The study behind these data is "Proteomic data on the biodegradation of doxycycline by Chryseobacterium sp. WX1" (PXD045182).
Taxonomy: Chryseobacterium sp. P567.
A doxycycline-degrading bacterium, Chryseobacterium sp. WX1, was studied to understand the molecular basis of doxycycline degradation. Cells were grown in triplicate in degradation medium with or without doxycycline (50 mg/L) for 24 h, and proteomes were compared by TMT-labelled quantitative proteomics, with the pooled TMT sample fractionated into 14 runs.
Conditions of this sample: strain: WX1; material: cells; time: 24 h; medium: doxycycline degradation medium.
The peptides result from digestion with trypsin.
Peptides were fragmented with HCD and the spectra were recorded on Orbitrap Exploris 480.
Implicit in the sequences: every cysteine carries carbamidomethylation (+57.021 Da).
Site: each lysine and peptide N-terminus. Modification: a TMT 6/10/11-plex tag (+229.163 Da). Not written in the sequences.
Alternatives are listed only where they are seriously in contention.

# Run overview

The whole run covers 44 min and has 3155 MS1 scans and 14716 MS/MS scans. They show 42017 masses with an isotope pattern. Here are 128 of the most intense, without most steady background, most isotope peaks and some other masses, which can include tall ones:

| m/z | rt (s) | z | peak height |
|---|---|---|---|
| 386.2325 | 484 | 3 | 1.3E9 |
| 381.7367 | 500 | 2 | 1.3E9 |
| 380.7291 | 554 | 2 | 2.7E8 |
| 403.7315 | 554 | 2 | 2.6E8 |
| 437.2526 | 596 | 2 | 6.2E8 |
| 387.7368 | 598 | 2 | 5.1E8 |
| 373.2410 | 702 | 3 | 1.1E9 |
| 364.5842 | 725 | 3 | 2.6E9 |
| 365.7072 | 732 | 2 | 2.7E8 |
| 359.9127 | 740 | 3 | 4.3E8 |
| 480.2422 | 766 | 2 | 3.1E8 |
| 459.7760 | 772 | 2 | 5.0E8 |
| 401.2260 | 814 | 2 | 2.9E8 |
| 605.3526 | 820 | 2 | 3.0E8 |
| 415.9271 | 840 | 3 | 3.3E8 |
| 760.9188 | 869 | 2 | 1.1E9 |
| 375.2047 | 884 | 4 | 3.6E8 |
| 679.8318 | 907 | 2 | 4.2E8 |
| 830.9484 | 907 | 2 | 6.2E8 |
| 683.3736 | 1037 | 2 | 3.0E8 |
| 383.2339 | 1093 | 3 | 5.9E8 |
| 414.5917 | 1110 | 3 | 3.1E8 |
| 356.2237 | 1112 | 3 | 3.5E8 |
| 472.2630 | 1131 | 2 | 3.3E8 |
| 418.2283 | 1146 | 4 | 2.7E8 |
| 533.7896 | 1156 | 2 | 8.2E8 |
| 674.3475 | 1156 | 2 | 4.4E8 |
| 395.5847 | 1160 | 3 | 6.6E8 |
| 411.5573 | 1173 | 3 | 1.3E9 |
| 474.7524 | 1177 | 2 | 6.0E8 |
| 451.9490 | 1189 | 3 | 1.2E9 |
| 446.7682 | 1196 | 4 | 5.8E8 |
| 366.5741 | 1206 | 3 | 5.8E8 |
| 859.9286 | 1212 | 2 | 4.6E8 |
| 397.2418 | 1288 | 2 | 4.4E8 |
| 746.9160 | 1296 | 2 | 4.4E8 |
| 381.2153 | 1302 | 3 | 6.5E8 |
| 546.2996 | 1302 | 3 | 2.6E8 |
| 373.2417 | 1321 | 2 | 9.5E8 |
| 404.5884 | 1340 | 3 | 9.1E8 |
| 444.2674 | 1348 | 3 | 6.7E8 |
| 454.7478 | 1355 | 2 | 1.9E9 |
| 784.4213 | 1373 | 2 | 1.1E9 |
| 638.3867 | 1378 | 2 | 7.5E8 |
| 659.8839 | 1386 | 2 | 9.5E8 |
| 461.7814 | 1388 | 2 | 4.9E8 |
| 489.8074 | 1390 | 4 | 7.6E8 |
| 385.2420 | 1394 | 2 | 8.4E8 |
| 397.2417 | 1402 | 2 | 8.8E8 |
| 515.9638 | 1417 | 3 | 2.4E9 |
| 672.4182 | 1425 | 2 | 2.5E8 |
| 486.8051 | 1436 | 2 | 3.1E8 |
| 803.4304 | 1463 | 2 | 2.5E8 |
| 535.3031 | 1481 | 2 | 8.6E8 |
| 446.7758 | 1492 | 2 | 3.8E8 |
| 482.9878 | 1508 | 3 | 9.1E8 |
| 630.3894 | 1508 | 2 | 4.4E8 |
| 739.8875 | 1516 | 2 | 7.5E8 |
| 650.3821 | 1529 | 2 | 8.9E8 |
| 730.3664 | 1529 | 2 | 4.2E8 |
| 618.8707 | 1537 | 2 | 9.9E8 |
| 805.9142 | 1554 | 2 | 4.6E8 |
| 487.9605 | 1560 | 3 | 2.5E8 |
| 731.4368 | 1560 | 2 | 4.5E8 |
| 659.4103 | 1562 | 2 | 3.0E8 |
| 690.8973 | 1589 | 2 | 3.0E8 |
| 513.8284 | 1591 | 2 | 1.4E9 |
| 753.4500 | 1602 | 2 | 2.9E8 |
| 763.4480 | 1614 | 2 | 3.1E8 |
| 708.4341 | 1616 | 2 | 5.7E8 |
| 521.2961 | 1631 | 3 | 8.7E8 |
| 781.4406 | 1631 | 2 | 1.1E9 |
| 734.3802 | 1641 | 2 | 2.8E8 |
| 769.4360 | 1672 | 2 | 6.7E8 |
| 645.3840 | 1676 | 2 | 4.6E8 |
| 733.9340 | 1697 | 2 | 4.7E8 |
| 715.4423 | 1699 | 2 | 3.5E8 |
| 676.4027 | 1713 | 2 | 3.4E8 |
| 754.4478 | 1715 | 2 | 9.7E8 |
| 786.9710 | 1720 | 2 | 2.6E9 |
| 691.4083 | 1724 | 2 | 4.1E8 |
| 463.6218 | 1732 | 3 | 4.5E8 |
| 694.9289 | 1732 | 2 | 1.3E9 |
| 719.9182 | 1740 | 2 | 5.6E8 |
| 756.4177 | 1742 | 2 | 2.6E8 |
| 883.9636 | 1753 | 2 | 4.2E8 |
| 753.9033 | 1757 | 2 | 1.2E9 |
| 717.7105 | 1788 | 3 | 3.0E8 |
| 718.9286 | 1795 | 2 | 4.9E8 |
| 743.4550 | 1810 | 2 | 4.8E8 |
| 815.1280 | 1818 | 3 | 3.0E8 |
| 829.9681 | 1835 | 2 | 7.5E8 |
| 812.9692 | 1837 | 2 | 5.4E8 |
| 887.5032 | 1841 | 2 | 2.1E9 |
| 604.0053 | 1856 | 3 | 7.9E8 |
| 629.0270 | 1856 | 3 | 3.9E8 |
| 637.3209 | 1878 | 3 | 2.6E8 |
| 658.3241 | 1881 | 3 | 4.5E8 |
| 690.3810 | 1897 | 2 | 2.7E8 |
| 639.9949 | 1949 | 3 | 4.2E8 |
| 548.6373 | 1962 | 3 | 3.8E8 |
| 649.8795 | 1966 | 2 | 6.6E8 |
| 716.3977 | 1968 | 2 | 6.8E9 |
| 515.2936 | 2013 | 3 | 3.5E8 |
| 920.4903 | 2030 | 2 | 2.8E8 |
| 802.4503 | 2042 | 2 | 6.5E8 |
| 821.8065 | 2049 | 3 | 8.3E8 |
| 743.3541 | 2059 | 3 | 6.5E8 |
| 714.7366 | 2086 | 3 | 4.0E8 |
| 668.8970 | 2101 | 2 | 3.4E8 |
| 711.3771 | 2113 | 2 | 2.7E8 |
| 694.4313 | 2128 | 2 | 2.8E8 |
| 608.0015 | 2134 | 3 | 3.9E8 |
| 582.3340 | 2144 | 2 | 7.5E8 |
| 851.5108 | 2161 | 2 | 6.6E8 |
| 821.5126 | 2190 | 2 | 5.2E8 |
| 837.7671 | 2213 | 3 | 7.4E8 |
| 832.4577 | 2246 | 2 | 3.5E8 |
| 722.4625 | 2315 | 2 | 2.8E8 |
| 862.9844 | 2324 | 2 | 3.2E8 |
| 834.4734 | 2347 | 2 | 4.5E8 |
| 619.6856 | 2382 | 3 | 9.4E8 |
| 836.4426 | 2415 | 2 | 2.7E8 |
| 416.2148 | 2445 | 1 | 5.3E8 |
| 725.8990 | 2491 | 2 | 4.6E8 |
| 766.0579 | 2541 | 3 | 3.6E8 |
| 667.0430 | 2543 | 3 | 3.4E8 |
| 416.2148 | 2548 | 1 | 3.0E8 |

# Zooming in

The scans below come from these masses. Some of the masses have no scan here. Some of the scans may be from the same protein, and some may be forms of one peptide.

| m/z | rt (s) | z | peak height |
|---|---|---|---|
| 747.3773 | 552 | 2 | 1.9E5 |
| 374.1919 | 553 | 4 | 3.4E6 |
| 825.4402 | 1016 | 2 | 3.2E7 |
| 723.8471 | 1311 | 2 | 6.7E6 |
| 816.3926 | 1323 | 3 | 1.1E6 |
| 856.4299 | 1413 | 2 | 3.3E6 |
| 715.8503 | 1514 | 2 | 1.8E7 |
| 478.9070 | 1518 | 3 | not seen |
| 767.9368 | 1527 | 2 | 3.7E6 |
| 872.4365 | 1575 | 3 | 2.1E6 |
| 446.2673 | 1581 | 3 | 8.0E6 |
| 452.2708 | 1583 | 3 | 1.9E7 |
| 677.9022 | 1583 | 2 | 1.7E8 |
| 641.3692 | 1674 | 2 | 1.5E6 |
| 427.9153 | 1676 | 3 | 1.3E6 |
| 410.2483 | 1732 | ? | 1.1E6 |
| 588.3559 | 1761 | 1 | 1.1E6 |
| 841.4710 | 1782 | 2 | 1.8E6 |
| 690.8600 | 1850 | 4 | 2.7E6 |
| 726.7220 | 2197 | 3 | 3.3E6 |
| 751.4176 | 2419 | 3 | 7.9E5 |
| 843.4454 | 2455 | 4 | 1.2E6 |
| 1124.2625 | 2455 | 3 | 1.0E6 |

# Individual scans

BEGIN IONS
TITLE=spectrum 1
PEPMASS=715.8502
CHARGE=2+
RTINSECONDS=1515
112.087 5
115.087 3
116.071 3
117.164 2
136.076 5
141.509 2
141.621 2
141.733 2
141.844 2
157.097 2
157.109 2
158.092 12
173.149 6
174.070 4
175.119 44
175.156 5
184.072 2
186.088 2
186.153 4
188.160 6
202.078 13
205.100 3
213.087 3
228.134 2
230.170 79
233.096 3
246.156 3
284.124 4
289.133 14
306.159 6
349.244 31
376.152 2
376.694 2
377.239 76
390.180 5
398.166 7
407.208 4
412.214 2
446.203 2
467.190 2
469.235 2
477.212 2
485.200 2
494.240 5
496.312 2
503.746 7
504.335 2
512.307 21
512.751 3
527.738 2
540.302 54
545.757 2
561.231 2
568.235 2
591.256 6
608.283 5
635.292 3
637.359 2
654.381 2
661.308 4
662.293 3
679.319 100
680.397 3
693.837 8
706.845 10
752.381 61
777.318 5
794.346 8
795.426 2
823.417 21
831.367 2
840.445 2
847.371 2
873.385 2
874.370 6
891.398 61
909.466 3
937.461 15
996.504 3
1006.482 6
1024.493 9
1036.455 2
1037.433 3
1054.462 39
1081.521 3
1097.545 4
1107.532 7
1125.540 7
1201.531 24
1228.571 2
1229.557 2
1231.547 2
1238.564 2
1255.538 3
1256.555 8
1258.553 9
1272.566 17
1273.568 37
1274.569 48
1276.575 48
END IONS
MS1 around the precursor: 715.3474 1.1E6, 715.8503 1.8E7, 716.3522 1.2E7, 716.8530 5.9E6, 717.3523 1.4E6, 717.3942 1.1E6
Ranking:
1) FYPDANSTMR 0.99
Source protein: Dipeptidyl-peptidase (EU348_18435, A0A411DRR5, Chryseobacterium indologenes)
Assigned peaks:
112.087	R-NH3 immonium
136.076	Y immonium
157.109	y1-H2O
158.092	y1-NH3
175.119	y1
186.088	internal AN
205.100	internal TM-CO
213.087	internal PD
230.170	tag ion
233.096	internal TM
284.124	internal PDA
289.133	y2-NH3
306.159	y2
349.244	a1
376.152	internal YPD
377.239	b1
390.180	y3-NH3
398.166	internal PDAN
407.208	y3
446.203	y8++
477.212	y4-NH3
485.200	internal PDANS
494.240	y4
512.307	a2
527.738	y9++
540.302	b2
591.256	y5-NH3
608.283	y5
637.359	b3
661.308	y6-H2O
662.293	y6-NH3
679.319	y6
706.845	parent-H2O++
752.381	b4
777.318	y7-NH3
794.346	y7
795.426	a5
823.417	b5
873.385	y8-H2O
874.370	y8-NH3
891.398	y8
909.466	a6
937.461	b6
996.504	a7
1006.482	b7-H2O
1024.493	b7
1036.455	y9-H2O
1037.433	y9-NH3
1054.462	y9
1097.545	a8
1107.532	b8-H2O
1125.540	b8
1238.564	b9-H2O

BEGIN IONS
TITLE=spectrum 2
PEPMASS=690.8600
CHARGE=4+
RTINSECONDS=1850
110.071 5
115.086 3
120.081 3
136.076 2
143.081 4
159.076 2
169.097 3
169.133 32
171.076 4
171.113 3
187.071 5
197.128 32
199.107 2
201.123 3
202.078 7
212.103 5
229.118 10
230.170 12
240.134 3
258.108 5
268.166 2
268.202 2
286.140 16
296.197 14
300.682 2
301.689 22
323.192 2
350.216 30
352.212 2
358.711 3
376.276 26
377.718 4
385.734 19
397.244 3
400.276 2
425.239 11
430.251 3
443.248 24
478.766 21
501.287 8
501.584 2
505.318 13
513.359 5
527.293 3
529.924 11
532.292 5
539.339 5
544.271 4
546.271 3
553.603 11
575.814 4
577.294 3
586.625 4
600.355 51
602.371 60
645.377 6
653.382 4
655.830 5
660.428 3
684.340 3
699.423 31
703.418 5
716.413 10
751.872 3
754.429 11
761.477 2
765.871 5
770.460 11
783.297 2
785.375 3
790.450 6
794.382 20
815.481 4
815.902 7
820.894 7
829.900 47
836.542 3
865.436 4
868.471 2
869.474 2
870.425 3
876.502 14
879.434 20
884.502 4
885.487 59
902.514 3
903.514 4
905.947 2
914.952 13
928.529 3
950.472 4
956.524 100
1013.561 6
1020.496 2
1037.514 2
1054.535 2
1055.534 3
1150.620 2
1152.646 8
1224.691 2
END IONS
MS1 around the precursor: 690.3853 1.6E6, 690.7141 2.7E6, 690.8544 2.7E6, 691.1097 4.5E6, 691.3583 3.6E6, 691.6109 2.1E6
Ranking:
1) GLIFTN[Deamidated]HHCGYGAVAAASTPEK 0.99
Source protein: Dipeptidyl-peptidase (EU348_18435, A0A411DRR5, Chryseobacterium indologenes)
Assigned peaks:
110.071	H immonium
120.081	F immonium
136.076	Y immonium
230.170	tag ion
286.140	internal STP
301.689	y3++
352.212	y4++
376.276	y1
400.276	b2
505.318	y2
513.359	b3
529.924	b12+++
553.603	b13+++
575.814	b8++
586.625	b14+++
602.371	y3
655.830	b9++
660.428	b4
684.340	b10++
703.418	y4
761.477	b5
765.871	b11++
785.375	b12-H2O++
790.450	y5
794.382	b12++
820.894	b13-H2O++
829.900	b13++
865.436	y15-H2O++
870.425	b14-H2O++
876.502	b6
879.434	b14++
905.947	b15-H2O++
914.952	b15++
950.472	b16++
1013.561	b7
1020.496	b18-H2O++
1150.620	b8

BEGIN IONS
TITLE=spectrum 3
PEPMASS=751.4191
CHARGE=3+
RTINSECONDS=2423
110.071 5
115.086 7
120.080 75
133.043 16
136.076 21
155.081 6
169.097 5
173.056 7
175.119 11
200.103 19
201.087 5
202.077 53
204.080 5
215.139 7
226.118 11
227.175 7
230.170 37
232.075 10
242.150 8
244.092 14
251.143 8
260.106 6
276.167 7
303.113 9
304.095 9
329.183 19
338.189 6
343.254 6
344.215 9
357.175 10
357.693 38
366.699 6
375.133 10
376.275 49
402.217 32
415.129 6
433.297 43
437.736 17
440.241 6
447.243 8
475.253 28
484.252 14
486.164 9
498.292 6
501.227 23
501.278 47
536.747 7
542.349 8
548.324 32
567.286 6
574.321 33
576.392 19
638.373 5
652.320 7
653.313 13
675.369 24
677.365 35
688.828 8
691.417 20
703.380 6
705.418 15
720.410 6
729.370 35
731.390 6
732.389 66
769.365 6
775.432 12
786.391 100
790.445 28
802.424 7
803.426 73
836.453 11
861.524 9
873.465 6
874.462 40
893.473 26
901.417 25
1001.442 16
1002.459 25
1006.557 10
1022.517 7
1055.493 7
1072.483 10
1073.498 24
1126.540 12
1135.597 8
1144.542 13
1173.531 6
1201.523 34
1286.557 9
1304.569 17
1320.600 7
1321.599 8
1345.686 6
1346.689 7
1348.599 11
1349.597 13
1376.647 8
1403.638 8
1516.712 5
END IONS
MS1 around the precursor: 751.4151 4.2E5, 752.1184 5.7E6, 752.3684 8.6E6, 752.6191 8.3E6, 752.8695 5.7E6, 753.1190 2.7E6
Ranking:
1) ALQYMGLEAGQAVN[Deamidated]SIK 0.90
Source protein: 3-isopropylmalate dehydratase large subunit (leuC, A0A411DN13, Chryseobacterium indologenes)
Assigned peaks:
136.076	Y immonium
230.170	tag ion
376.275	y1
542.349	b3
576.392	y3
691.417	y4
705.418	b4
836.453	b5
861.524	y6
893.473	b6
1006.557	b7
1135.597	b8

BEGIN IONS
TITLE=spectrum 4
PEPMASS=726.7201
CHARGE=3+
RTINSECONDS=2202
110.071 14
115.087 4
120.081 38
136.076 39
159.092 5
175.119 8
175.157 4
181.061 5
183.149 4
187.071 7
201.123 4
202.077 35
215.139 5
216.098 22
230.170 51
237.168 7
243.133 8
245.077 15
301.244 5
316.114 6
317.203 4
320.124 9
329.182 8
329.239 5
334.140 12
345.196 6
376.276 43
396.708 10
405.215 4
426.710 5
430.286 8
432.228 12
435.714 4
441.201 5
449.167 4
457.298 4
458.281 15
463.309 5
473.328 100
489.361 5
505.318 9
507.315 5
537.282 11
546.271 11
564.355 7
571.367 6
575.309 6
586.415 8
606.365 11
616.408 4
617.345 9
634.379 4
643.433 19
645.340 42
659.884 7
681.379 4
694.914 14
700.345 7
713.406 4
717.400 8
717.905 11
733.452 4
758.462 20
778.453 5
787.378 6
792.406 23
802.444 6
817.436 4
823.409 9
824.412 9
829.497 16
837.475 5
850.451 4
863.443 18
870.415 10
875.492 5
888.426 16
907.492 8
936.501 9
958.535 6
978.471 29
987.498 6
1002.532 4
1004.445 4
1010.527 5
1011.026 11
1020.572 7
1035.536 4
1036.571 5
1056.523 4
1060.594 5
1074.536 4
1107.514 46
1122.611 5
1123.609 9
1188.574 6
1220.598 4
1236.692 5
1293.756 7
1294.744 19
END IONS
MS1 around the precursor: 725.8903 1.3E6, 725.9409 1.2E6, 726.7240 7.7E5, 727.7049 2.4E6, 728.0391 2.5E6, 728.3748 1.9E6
Ranking:
1) SDNVFADEIEAN[Deamidated]GIPK 0.90
Source protein: Alkaline phosphatase family protein (EU348_18275, A0A411DU18, Chryseobacterium indologenes)
Assigned peaks:
120.081	F immonium
230.170	tag ion
237.168	y2++
316.114	internal ADE
317.203	b1
334.140	internal FAD
376.276	y1
432.228	b2
473.328	y2
546.271	b3
586.415	y3
617.345	a4
643.433	y4
645.340	b4
758.462	y5
792.406	b5
829.497	y6
863.443	b6
958.535	y7
978.471	b7
1107.514	b8
1220.598	b9

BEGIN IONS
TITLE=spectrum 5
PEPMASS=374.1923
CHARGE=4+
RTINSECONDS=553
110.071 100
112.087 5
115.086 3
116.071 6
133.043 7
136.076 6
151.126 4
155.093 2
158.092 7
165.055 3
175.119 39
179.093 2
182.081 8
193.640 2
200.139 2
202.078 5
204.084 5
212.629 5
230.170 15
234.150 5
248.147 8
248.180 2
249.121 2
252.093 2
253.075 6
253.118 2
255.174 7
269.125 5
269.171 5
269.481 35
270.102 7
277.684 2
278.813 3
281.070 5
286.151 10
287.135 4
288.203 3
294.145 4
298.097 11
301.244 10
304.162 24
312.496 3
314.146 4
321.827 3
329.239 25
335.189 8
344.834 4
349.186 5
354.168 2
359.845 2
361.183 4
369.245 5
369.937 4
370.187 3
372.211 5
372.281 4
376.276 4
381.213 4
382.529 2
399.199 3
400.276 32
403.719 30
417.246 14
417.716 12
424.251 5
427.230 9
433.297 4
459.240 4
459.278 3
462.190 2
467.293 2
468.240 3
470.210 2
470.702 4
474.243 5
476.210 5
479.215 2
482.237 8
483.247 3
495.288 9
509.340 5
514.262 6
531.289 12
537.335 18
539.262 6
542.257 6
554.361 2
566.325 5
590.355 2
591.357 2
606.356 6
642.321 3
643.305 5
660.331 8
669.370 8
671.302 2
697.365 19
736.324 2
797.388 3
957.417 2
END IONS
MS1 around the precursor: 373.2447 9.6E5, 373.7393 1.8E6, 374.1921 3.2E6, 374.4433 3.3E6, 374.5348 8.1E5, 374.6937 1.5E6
Ranking:
1) VAHCHENLER 0.99
Source protein: Ribosomal RNA small subunit methyltransferase E (CRDW_35210, A0ABM8KBU8, Chryseobacterium gambrini)
Assigned peaks:
110.071	H immonium
112.087	R-NH3 immonium
133.043	C(cam) immonium
158.092	y1-NH3
175.119	y1
230.170	tag ion
269.171	b3++
270.102	internal HC-CO
278.813	b5+++
286.151	y2-H2O
287.135	y2-NH3
298.097	internal HC
301.244	a1
304.162	y2
321.827	b6+++
329.239	b1
349.186	b4++
359.845	b7+++
369.937	parent-NH3++++
370.187	parent-NH3++++ isotope
372.281	a2
399.199	y6++
400.276	b2
417.246	y3
417.716	b5++
470.210	y7-H2O++
470.702	y7-NH3++
479.215	y7++
482.237	b6++
509.340	a3
514.262	y4-NH3
531.289	y4
537.335	b3
539.262	b7++
642.321	y5-H2O
643.305	y5-NH3
660.331	y5
669.370	a4
697.365	b4
797.388	y6
957.417	y7

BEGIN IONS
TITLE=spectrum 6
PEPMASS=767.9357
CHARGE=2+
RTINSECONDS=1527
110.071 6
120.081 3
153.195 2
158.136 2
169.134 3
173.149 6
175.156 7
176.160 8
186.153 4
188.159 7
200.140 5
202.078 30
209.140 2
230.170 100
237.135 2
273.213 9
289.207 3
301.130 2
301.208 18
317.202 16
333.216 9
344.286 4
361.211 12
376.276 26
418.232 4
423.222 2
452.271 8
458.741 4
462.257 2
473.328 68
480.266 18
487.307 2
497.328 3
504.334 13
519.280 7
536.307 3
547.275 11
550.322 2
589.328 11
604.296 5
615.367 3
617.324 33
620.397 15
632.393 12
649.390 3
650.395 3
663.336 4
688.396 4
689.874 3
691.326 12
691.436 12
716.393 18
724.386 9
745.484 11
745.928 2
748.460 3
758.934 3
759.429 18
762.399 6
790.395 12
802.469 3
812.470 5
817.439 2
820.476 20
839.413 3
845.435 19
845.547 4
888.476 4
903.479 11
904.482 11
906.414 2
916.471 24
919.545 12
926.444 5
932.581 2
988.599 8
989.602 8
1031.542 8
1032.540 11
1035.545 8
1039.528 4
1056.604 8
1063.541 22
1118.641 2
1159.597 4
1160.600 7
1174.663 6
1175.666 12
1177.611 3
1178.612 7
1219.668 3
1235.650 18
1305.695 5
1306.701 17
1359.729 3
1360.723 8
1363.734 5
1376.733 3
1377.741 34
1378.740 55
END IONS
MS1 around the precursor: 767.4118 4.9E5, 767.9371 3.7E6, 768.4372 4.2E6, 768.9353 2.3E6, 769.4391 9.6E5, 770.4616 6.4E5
Ranking:
1) MGEGSVLQQK 0.99
Source protein: Uncharacterized protein (EU348_18650, A0A411DRV2, Chryseobacterium indologenes)
Assigned peaks:
230.170	tag ion
333.216	a1
361.211	b1
376.276	y1
418.232	b2
487.307	y2-NH3
504.334	y2
519.280	a3
547.275	b3
550.322	y8-H2O++
604.296	b4
615.367	y3-NH3
632.393	y3
663.336	a5
691.326	b5
745.484	y4
758.934	parent-H2O++
759.429	parent-NH3++
762.399	a6
790.395	b6
903.479	b7
904.482	b7 isotope
988.599	y7
989.602	y7 isotope
1031.542	b8
1159.597	b9
1174.663	y9

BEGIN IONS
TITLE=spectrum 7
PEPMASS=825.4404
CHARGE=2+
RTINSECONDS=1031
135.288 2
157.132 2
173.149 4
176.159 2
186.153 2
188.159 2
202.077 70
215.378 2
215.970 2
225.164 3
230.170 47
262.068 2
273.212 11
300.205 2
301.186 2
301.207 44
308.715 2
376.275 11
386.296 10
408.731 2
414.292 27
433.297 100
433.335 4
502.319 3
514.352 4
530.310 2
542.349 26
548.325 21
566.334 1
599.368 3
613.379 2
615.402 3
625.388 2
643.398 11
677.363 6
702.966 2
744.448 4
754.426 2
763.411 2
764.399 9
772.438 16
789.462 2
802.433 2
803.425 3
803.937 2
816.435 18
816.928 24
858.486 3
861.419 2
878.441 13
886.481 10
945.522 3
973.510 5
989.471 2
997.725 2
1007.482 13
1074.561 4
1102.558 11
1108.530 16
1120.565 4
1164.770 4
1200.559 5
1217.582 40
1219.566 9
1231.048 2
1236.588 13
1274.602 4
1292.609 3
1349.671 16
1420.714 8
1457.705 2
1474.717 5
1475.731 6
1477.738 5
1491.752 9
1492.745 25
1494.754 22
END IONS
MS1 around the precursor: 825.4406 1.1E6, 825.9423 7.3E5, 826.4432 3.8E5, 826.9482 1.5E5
Ranking:
1) AIQTENSEN[Deamidated]GK 0.99
Source protein: Dipeptidyl-peptidase (EU348_18435, A0A411DRR5, Chryseobacterium indologenes)
Assigned peaks:
230.170	tag ion
273.212	a1
301.207	b1
376.275	y1
386.296	a2
414.292	b2
433.297	y2
514.352	a3
530.310	y3-H2O
542.349	b3
548.325	y3
615.402	a4
625.388	b4-H2O
643.398	b4
677.363	y4
744.448	a5
754.426	b5-H2O
764.399	y5
772.438	b5
816.435	parent-H2O++
816.928	parent-NH3++
858.486	a6
861.419	y6-NH3
878.441	y6
886.481	b6
945.522	a7
973.510	b7
989.471	y7-H2O
1007.482	y7
1074.561	a8
1102.558	b8
1108.530	y8
1200.559	b9-NH3
1217.582	b9
1219.566	y9-NH3
1236.588	y9
1274.602	b10
1349.671	y10

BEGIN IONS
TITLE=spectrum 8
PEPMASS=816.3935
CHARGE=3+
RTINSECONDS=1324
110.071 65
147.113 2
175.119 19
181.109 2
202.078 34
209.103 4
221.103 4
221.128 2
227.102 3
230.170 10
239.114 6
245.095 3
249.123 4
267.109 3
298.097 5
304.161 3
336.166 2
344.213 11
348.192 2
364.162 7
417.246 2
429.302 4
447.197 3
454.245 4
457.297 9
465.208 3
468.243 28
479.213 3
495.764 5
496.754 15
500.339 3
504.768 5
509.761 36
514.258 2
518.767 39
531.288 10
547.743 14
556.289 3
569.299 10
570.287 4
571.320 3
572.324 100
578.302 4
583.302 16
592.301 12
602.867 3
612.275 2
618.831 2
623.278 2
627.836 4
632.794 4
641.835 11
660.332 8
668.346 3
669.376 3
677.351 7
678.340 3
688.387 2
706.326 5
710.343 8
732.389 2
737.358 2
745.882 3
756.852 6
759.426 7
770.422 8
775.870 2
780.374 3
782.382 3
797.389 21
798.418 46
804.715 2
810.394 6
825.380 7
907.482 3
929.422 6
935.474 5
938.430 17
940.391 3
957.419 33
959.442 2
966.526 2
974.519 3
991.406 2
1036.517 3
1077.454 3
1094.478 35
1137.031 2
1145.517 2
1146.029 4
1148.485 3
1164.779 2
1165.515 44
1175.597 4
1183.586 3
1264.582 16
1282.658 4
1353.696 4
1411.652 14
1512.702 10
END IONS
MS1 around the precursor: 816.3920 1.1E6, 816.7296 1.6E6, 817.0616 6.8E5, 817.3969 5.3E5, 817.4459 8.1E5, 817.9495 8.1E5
Relative to scan 5, the neutral mass is about 953.42 Da heavier. Shared peaks include that scan's y1, y2, y3, y4, y5, y6, y7 and y7++. Moved by the same mass, divided by the ion's charge: scan 5's b1 to 1282.658 (b9 here), b2 to 1353.696 (b10 here), b3++ to 745.882 (b11++ here).
Ranking:
1) NIDPEHTFVAHCHENLER 0.99
Source protein: Ribosomal RNA small subunit methyltransferase E (CRDW_35210, A0ABM8KBU8, Chryseobacterium gambrini)
Assigned peaks:
110.071	H immonium
175.119	y1
181.109	internal AH-CO
209.103	internal AH
221.103	internal HT-H2O
221.128	internal TF-CO
227.102	internal PE
230.170	tag ion
239.114	internal HT
249.123	internal TF
267.109	internal EH
298.097	internal HC
304.161	y2
344.213	b1
348.192	internal TFV
364.162	internal PEH
417.246	y3
429.302	a2
457.297	b2
465.208	internal PEHT
468.243	b6++
479.213	y7++
509.761	b7-H2O++
514.258	y4-NH3
518.767	b7++
531.288	y4
547.743	y8++
572.324	b3
592.301	b8++
612.275	internal PEHTF
632.794	y10++
641.835	b9++
660.332	y5
668.346	b10-H2O++
669.376	b4
677.351	b10++
706.326	y11++
745.882	b11++
756.852	y12++
770.422	a5
797.389	y6
798.418	b5
810.394	parent-H2O+++
825.380	y13++
907.482	a6
929.422	y15-H2O++
935.474	b6
938.430	y15++
940.391	y7-NH3
957.419	y7
1036.517	b7
1077.454	y8-NH3
1094.478	y8
1137.031	b17++
1148.485	y9-NH3
1165.515	y9
1183.586	b8
1264.582	y10
1282.658	b9
1353.696	b10
1411.652	y11
1512.702	y12

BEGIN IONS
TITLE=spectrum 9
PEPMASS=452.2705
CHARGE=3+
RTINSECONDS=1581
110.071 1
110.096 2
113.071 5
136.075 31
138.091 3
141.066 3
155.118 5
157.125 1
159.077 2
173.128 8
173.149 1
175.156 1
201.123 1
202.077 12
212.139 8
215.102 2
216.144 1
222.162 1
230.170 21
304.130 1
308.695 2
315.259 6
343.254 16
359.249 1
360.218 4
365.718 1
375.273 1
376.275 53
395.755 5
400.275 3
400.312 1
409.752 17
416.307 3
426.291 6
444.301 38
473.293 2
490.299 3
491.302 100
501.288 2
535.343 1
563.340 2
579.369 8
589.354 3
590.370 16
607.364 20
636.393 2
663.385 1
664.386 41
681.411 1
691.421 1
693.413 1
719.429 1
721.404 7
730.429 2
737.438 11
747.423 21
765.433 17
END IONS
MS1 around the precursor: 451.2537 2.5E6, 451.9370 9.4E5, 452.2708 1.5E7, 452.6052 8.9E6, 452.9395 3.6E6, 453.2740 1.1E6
Ranking:
1) LTYGTVDK 0.99
Source protein: Dipeptidyl-peptidase (EU348_18435, A0A411DRR5, Chryseobacterium indologenes)
Assigned peaks:
136.075	Y immonium
141.066	internal GT-H2O
159.077	internal GT
173.128	internal TV-CO
201.123	internal TV
215.102	internal VD
230.170	tag ion
315.259	a1
343.254	b1
359.249	y1-NH3
365.718	y5-H2O++
376.275	y1
416.307	a2
426.291	b2-H2O
444.301	b2
473.293	y2-H2O
491.302	y2
579.369	a3
589.354	b3-H2O
590.370	y3
607.364	b3
636.393	a4
664.386	b4
691.421	y4
730.429	y5-H2O
737.438	a5
747.423	b5-H2O
765.433	b5

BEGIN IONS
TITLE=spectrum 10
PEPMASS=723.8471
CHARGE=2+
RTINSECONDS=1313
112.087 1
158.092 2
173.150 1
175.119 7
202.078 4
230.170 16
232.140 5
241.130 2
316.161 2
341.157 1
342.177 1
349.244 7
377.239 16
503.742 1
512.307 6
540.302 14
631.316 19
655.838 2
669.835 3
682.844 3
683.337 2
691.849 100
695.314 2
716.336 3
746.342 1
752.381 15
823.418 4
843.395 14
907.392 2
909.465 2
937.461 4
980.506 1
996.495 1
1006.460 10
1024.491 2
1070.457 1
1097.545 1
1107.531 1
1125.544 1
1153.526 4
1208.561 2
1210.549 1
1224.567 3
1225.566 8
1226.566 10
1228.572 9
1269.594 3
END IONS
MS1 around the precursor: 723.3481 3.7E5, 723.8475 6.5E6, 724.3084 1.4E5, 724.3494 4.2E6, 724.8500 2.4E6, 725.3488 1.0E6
Compared with scan 1, the neutral mass is about 15.99 Da heavier. Shared peaks include scan 1's b1, b2, b4, b5, b6, b7, b8 and y1. Shifted by that mass: that scan's y6 to 695.314, y8 to 907.392, y9 to 1070.457.
Ranking:
1) FYPDANSTM[Oxidation]R 0.99
Source protein: Dipeptidyl-peptidase (EU348_18435, A0A411DRR5, Chryseobacterium indologenes)
Assigned peaks:
112.087	R-NH3 immonium
158.092	y1-NH3
175.119	y1
230.170	tag ion
349.244	a1
377.239	b1
512.307	a2
540.302	b2
631.316	y6-CH4SO
691.849	parent-CH4SO++
695.314	y6
746.342	y7-CH4SO
752.381	b4
823.418	b5
843.395	y8-CH4SO
907.392	y8
909.465	a6
937.461	b6
996.495	a7
1006.460	y9-CH4SO
1024.491	b7
1070.457	y9
1097.545	a8
1107.531	b8-H2O
1125.544	b8

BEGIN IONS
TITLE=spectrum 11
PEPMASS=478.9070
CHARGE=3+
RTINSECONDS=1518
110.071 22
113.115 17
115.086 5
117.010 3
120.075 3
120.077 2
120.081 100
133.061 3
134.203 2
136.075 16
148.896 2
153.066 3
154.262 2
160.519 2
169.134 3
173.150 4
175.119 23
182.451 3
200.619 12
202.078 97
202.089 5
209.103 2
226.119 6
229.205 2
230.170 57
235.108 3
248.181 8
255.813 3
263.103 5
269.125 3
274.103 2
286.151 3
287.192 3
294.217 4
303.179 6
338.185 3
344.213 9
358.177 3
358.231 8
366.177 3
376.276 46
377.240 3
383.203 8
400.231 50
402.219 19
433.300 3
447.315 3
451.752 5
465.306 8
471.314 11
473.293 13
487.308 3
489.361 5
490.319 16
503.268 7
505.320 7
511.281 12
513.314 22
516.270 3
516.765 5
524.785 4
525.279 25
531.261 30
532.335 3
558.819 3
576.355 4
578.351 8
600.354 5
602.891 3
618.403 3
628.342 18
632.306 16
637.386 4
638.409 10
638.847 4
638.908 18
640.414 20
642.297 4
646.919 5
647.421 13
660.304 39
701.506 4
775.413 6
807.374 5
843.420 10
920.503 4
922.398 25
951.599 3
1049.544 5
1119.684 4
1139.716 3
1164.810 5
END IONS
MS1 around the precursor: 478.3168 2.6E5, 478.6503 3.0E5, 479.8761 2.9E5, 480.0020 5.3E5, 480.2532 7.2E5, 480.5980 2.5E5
Ranking:
1) GDEEFDLPQR 0.99
Source protein: Dipeptidyl-peptidase (EU348_18435, A0A411DRR5, Chryseobacterium indologenes)
Assigned peaks:
120.081	F immonium
175.119	y1
200.619	y3++
230.170	tag ion
286.151	y2-NH3
287.192	b1
303.179	y2
383.203	y3-NH3
400.231	y3
402.219	b2
503.268	a3
513.314	y4
531.261	b3
628.342	y5
632.306	a4
642.297	b4-H2O
660.304	b4
775.413	y6
807.374	b5
922.398	b6

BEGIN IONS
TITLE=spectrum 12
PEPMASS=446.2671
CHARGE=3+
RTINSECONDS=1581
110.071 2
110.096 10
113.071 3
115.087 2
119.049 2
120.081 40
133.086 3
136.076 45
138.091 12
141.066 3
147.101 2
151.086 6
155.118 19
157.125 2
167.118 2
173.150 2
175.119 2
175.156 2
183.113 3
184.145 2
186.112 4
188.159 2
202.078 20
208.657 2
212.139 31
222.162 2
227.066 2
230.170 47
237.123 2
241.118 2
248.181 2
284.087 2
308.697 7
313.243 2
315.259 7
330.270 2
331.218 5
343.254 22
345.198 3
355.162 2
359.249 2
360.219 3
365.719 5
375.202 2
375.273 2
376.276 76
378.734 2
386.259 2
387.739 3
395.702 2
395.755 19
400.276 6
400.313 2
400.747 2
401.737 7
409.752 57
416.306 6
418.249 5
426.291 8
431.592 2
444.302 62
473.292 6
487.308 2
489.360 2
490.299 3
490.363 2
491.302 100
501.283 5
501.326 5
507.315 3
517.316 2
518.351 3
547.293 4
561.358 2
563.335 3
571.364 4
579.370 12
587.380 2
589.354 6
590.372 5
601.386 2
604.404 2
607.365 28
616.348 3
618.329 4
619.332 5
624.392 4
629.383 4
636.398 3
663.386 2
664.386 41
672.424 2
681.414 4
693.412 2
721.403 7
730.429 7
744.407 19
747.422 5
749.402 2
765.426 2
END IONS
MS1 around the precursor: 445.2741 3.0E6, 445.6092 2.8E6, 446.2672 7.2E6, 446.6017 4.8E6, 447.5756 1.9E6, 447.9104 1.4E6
Compared with scan 9, this peptide measures about 18.01 Da lighter. Shared peaks include that scan's b1, b2, b3, b4, y1, y2 and y3. Moved by the same mass: that scan's b5 to 747.422.
Ranking:
1) LTYGT[Dehydrated]VDK 0.90
Source protein: Dipeptidyl-peptidase (EU348_18435, A0A411DRR5, Chryseobacterium indologenes)
Assigned peaks:
113.071	internal GT[Dehydrated]-CO
136.076	Y immonium
141.066	internal GT[Dehydrated]
155.118	internal T[Dehydrated]V-CO
183.113	internal T[Dehydrated]V
230.170	tag ion
315.259	a1
343.254	b1
355.162	internal GT[Dehydrated]VD
359.249	y1-NH3
365.719	y5++
376.276	y1
416.306	a2
426.291	b2-H2O
444.302	b2
473.292	y2-H2O
491.302	y2
579.370	a3
589.354	b3-H2O
590.372	y3
607.365	b3
664.386	b4
730.429	y5
747.422	b5

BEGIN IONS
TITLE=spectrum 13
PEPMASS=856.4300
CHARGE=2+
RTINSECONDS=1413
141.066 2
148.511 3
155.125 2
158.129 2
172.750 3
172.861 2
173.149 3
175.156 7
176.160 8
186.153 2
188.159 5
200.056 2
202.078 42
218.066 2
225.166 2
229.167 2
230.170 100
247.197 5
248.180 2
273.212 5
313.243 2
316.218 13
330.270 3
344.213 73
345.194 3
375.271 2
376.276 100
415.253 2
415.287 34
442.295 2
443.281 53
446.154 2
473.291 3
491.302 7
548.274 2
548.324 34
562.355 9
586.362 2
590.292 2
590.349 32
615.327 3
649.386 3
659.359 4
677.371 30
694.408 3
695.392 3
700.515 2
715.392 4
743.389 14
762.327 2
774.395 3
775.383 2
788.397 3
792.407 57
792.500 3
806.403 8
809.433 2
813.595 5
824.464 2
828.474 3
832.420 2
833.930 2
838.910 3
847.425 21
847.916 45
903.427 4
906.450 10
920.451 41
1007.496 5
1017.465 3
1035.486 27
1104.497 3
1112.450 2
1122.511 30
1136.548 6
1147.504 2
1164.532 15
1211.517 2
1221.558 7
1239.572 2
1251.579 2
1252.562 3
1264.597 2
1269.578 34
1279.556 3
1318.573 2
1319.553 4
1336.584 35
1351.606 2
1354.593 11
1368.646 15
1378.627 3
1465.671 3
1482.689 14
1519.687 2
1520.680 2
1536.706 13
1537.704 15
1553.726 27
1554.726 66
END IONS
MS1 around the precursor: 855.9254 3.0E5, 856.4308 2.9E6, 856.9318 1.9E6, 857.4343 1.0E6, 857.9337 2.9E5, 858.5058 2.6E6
Ranking:
1) NVFSDNEEGDK 0.99
Source protein: DNA 3'-5' helicase (EU348_15450, A0A411DQ55, Chryseobacterium indologenes)
Assigned peaks:
230.170	tag ion
316.218	a1
344.213	b1
376.276	y1
415.287	a2
443.281	b2
446.154	internal SDNE
473.291	y2-H2O
491.302	y2
548.324	y3
562.355	a3
590.349	b3
659.359	y4-H2O
774.395	b5-H2O
775.383	b5-NH3
788.397	y5-H2O
792.407	b5
806.403	y5
847.425	parent-H2O++
847.916	parent-NH3++
903.427	y6-NH3
906.450	b6
920.451	y6
1007.496	a7
1035.486	b7
1104.497	y8-H2O
1122.511	y8
1136.548	a8
1147.504	b8-NH3
1164.532	b8
1221.558	b9
1252.562	y9-NH3
1269.578	y9
1318.573	b10-H2O
1319.553	b10-NH3
1336.584	b10
1368.646	y10

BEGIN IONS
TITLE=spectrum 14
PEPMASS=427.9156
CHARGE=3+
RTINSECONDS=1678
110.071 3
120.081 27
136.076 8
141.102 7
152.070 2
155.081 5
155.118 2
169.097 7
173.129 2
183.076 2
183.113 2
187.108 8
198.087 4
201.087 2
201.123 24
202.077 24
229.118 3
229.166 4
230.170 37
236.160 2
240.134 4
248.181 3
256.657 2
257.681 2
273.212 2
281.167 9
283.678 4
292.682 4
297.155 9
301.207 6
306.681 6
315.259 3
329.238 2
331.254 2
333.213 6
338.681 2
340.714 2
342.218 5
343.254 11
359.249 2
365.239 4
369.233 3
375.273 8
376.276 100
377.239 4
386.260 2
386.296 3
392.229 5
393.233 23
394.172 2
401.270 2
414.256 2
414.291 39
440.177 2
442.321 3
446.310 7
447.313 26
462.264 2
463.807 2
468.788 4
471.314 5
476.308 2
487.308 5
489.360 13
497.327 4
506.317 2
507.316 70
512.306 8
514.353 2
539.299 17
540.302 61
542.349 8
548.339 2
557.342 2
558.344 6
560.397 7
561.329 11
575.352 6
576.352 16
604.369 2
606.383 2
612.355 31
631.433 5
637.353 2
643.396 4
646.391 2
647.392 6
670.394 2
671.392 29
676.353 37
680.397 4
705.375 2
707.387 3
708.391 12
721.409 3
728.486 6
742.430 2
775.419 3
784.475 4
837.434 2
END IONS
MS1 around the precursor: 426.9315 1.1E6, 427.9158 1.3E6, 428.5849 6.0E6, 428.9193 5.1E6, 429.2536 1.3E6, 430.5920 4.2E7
Ranking:
1) LAM[Oxidation]DVMK 0.99
Source protein: Dipeptidyl-peptidase (EU348_18435, A0A411DRR5, Chryseobacterium indologenes)
Assigned peaks:
230.170	tag ion
315.259	a1
343.254	b1
359.249	y1-NH3
376.276	y1
386.296	a2
414.291	b2
497.327	b3-CH4SO
507.316	y2
561.329	b3
606.383	y3
612.355	b4-CH4SO
676.353	b4
721.409	y4
775.419	b5

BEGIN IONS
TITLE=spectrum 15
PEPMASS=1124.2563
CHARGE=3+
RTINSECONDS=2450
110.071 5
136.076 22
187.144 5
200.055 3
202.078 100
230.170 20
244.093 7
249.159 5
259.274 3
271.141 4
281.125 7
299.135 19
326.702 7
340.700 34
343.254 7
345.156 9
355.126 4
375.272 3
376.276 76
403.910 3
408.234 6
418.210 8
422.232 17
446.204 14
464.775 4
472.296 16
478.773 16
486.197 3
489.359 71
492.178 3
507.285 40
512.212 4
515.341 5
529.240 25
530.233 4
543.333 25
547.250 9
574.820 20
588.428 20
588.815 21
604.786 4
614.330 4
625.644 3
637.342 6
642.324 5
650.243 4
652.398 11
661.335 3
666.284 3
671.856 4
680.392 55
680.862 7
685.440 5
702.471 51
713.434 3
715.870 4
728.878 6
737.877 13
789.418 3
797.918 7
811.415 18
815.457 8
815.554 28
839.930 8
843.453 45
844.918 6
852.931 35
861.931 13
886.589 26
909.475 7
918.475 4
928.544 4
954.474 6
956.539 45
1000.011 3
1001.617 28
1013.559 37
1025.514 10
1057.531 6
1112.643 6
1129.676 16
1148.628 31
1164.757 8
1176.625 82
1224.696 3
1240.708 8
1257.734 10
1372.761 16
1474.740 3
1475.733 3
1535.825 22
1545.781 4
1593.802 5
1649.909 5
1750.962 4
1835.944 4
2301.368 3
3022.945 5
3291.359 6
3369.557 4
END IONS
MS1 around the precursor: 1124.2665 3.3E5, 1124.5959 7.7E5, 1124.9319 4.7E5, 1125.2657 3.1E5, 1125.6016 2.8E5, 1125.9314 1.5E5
Ranking:
1) IEAHYLGYPSNFTIYDQQDALNVIK 0.90
Source protein: DNA 3'-5' helicase (EU348_15450, A0A411DQ55, Chryseobacterium indologenes)
Assigned peaks:
110.071	H immonium
136.076	Y immonium
230.170	tag ion
244.093	internal DQ
281.125	internal PSN-H2O
299.135	internal PSN
340.700	b4++
343.254	b1
376.276	y1
422.232	b5++
446.204	internal PSNF
472.296	b2
478.773	b6++
489.359	y2
507.285	b7++
515.341	a3
543.333	b3
547.250	internal PSNFT
588.428	y3
588.815	b8++
637.342	b9++
652.398	a4
671.856	b10-H2O++
680.392	b4
680.862	b10++
685.440	y4-NH3
702.471	y4
728.878	b11-H2O++
737.877	b11++
811.415	b12++
815.457	a5
815.554	y5
843.453	b5
852.931	b13-H2O++
861.931	b13++
886.589	y6
909.475	b14-H2O++
918.475	b14++
928.544	a6
956.539	b6
1000.011	b15++
1001.617	y7
1013.559	b7
1057.531	b16++
1112.643	y8-NH3
1129.676	y8
1148.628	a8
1176.625	b8
1240.708	y9-NH3
1257.734	y9
1372.761	y10
1474.740	b11
1475.733	b11 isotope
1535.825	y11
1835.944	b14

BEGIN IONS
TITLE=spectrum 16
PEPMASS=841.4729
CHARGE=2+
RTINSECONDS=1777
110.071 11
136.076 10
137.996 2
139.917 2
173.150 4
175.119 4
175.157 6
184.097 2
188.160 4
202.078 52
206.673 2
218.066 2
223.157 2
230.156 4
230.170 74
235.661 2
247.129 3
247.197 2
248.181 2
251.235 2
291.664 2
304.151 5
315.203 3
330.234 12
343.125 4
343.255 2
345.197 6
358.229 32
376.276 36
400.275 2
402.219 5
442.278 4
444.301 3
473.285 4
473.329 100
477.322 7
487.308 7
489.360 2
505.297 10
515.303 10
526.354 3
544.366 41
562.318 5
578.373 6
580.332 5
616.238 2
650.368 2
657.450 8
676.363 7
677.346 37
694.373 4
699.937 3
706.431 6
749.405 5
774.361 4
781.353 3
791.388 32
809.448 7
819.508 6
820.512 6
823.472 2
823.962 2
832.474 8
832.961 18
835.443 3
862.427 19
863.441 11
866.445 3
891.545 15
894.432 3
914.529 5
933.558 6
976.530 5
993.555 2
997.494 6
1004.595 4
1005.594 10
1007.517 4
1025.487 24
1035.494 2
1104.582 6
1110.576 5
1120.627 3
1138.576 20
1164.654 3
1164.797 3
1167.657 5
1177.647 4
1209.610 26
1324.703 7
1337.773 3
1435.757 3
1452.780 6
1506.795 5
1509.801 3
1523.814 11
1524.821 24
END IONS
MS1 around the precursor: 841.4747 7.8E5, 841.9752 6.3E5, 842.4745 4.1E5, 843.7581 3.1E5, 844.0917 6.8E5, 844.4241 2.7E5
Ranking:
1) QFGN[Deamidated]NAYIAPK 0.98
Source protein: Diacylglycerol kinase (EU348_09090, A0A411DU42, Chryseobacterium indologenes)
Assigned peaks:
136.076	Y immonium
230.170	tag ion
330.234	a1
358.229	b1
376.276	y1
473.329	y2
505.297	b2
526.354	y3-H2O
544.366	y3
562.318	b3
657.450	y4
677.346	b4
774.361	b5-NH3
791.388	b5
820.512	y5
832.961	parent-NH3++
862.427	b6
891.545	y6
997.494	a7
1005.594	y7
1025.487	b7
1110.576	a8
1120.627	y8
1138.576	b8
1177.647	y9
1209.610	b9
1324.703	y10

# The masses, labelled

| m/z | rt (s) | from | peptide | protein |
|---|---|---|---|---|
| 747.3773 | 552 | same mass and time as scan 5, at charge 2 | VAHCHENLER | Ribosomal RNA small subunit methyltransferase E (A0ABM8KBU8) |
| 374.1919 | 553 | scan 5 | VAHCHENLER | Ribosomal RNA small subunit methyltransferase E (A0ABM8KBU8) |
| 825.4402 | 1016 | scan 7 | AIQTENSEN[Deamidated]GK | Dipeptidyl-peptidase (A0A411DRR5) |
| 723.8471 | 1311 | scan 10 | FYPDANSTM[Oxidation]R | Dipeptidyl-peptidase (A0A411DRR5) |
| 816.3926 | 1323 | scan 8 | NIDPEHTFVAHCHENLER | Ribosomal RNA small subunit methyltransferase E (A0ABM8KBU8) |
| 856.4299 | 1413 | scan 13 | NVFSDNEEGDK | DNA 3'-5' helicase (A0A411DQ55) |
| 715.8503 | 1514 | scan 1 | FYPDANSTMR | Dipeptidyl-peptidase (A0A411DRR5) |
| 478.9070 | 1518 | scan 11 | GDEEFDLPQR | Dipeptidyl-peptidase (A0A411DRR5) |
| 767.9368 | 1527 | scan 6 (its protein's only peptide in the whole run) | MGEGSVLQQK | Uncharacterized protein (A0A411DRV2) (rests on one peptide) |
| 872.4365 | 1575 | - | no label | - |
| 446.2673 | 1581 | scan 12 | LTYGT[Dehydrated]VDK | Dipeptidyl-peptidase (A0A411DRR5) |
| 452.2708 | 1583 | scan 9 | LTYGTVDK | Dipeptidyl-peptidase (A0A411DRR5) |
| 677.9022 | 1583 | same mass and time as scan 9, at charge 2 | LTYGTVDK | Dipeptidyl-peptidase (A0A411DRR5) |
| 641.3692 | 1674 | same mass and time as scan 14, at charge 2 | LAM[Oxidation]DVMK | Dipeptidyl-peptidase (A0A411DRR5) |
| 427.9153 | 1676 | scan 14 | LAM[Oxidation]DVMK | Dipeptidyl-peptidase (A0A411DRR5) |
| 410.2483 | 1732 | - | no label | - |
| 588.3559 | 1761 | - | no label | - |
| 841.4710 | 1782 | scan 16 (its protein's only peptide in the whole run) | QFGN[Deamidated]NAYIAPK | Diacylglycerol kinase (A0A411DU42) (rests on one peptide) |
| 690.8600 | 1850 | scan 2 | GLIFTN[Deamidated]HHCGYGAVAAASTPEK | Dipeptidyl-peptidase (A0A411DRR5) |
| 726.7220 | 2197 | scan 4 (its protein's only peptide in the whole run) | SDNVFADEIEAN[Deamidated]GIPK | Alkaline phosphatase family protein (A0A411DU18) (rests on one peptide) |
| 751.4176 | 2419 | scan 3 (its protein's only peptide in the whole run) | ALQYMGLEAGQAVN[Deamidated]SIK | leuC (rests on one peptide) |
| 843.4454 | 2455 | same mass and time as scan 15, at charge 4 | IEAHYLGYPSNFTIYDQQDALNVIK | DNA 3'-5' helicase (A0A411DQ55) |
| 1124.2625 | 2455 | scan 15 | IEAHYLGYPSNFTIYDQQDALNVIK | DNA 3'-5' helicase (A0A411DQ55) |

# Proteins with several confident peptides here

- Scans 1, 2, 7, 9, 10, 11, 12 and 14: 6 peptides of Dipeptidyl-peptidase (EU348_18435, A0A411DRR5, Chryseobacterium indologenes). These scans cover residues 77-98, 157-167, 298-304, 554-571 and 601-610 of its 734 residues.
- Scans 5 and 8: 2 peptides of Ribosomal RNA small subunit methyltransferase E (CRDW_35210, A0ABM8KBU8, Chryseobacterium gambrini). These scans cover residues 151-168 of its 231 residues.
- Scans 13 and 15: 2 peptides of DNA 3'-5' helicase (EU348_15450, A0A411DQ55, Chryseobacterium indologenes). These scans cover residues 97-121 and 311-321 of its 776 residues.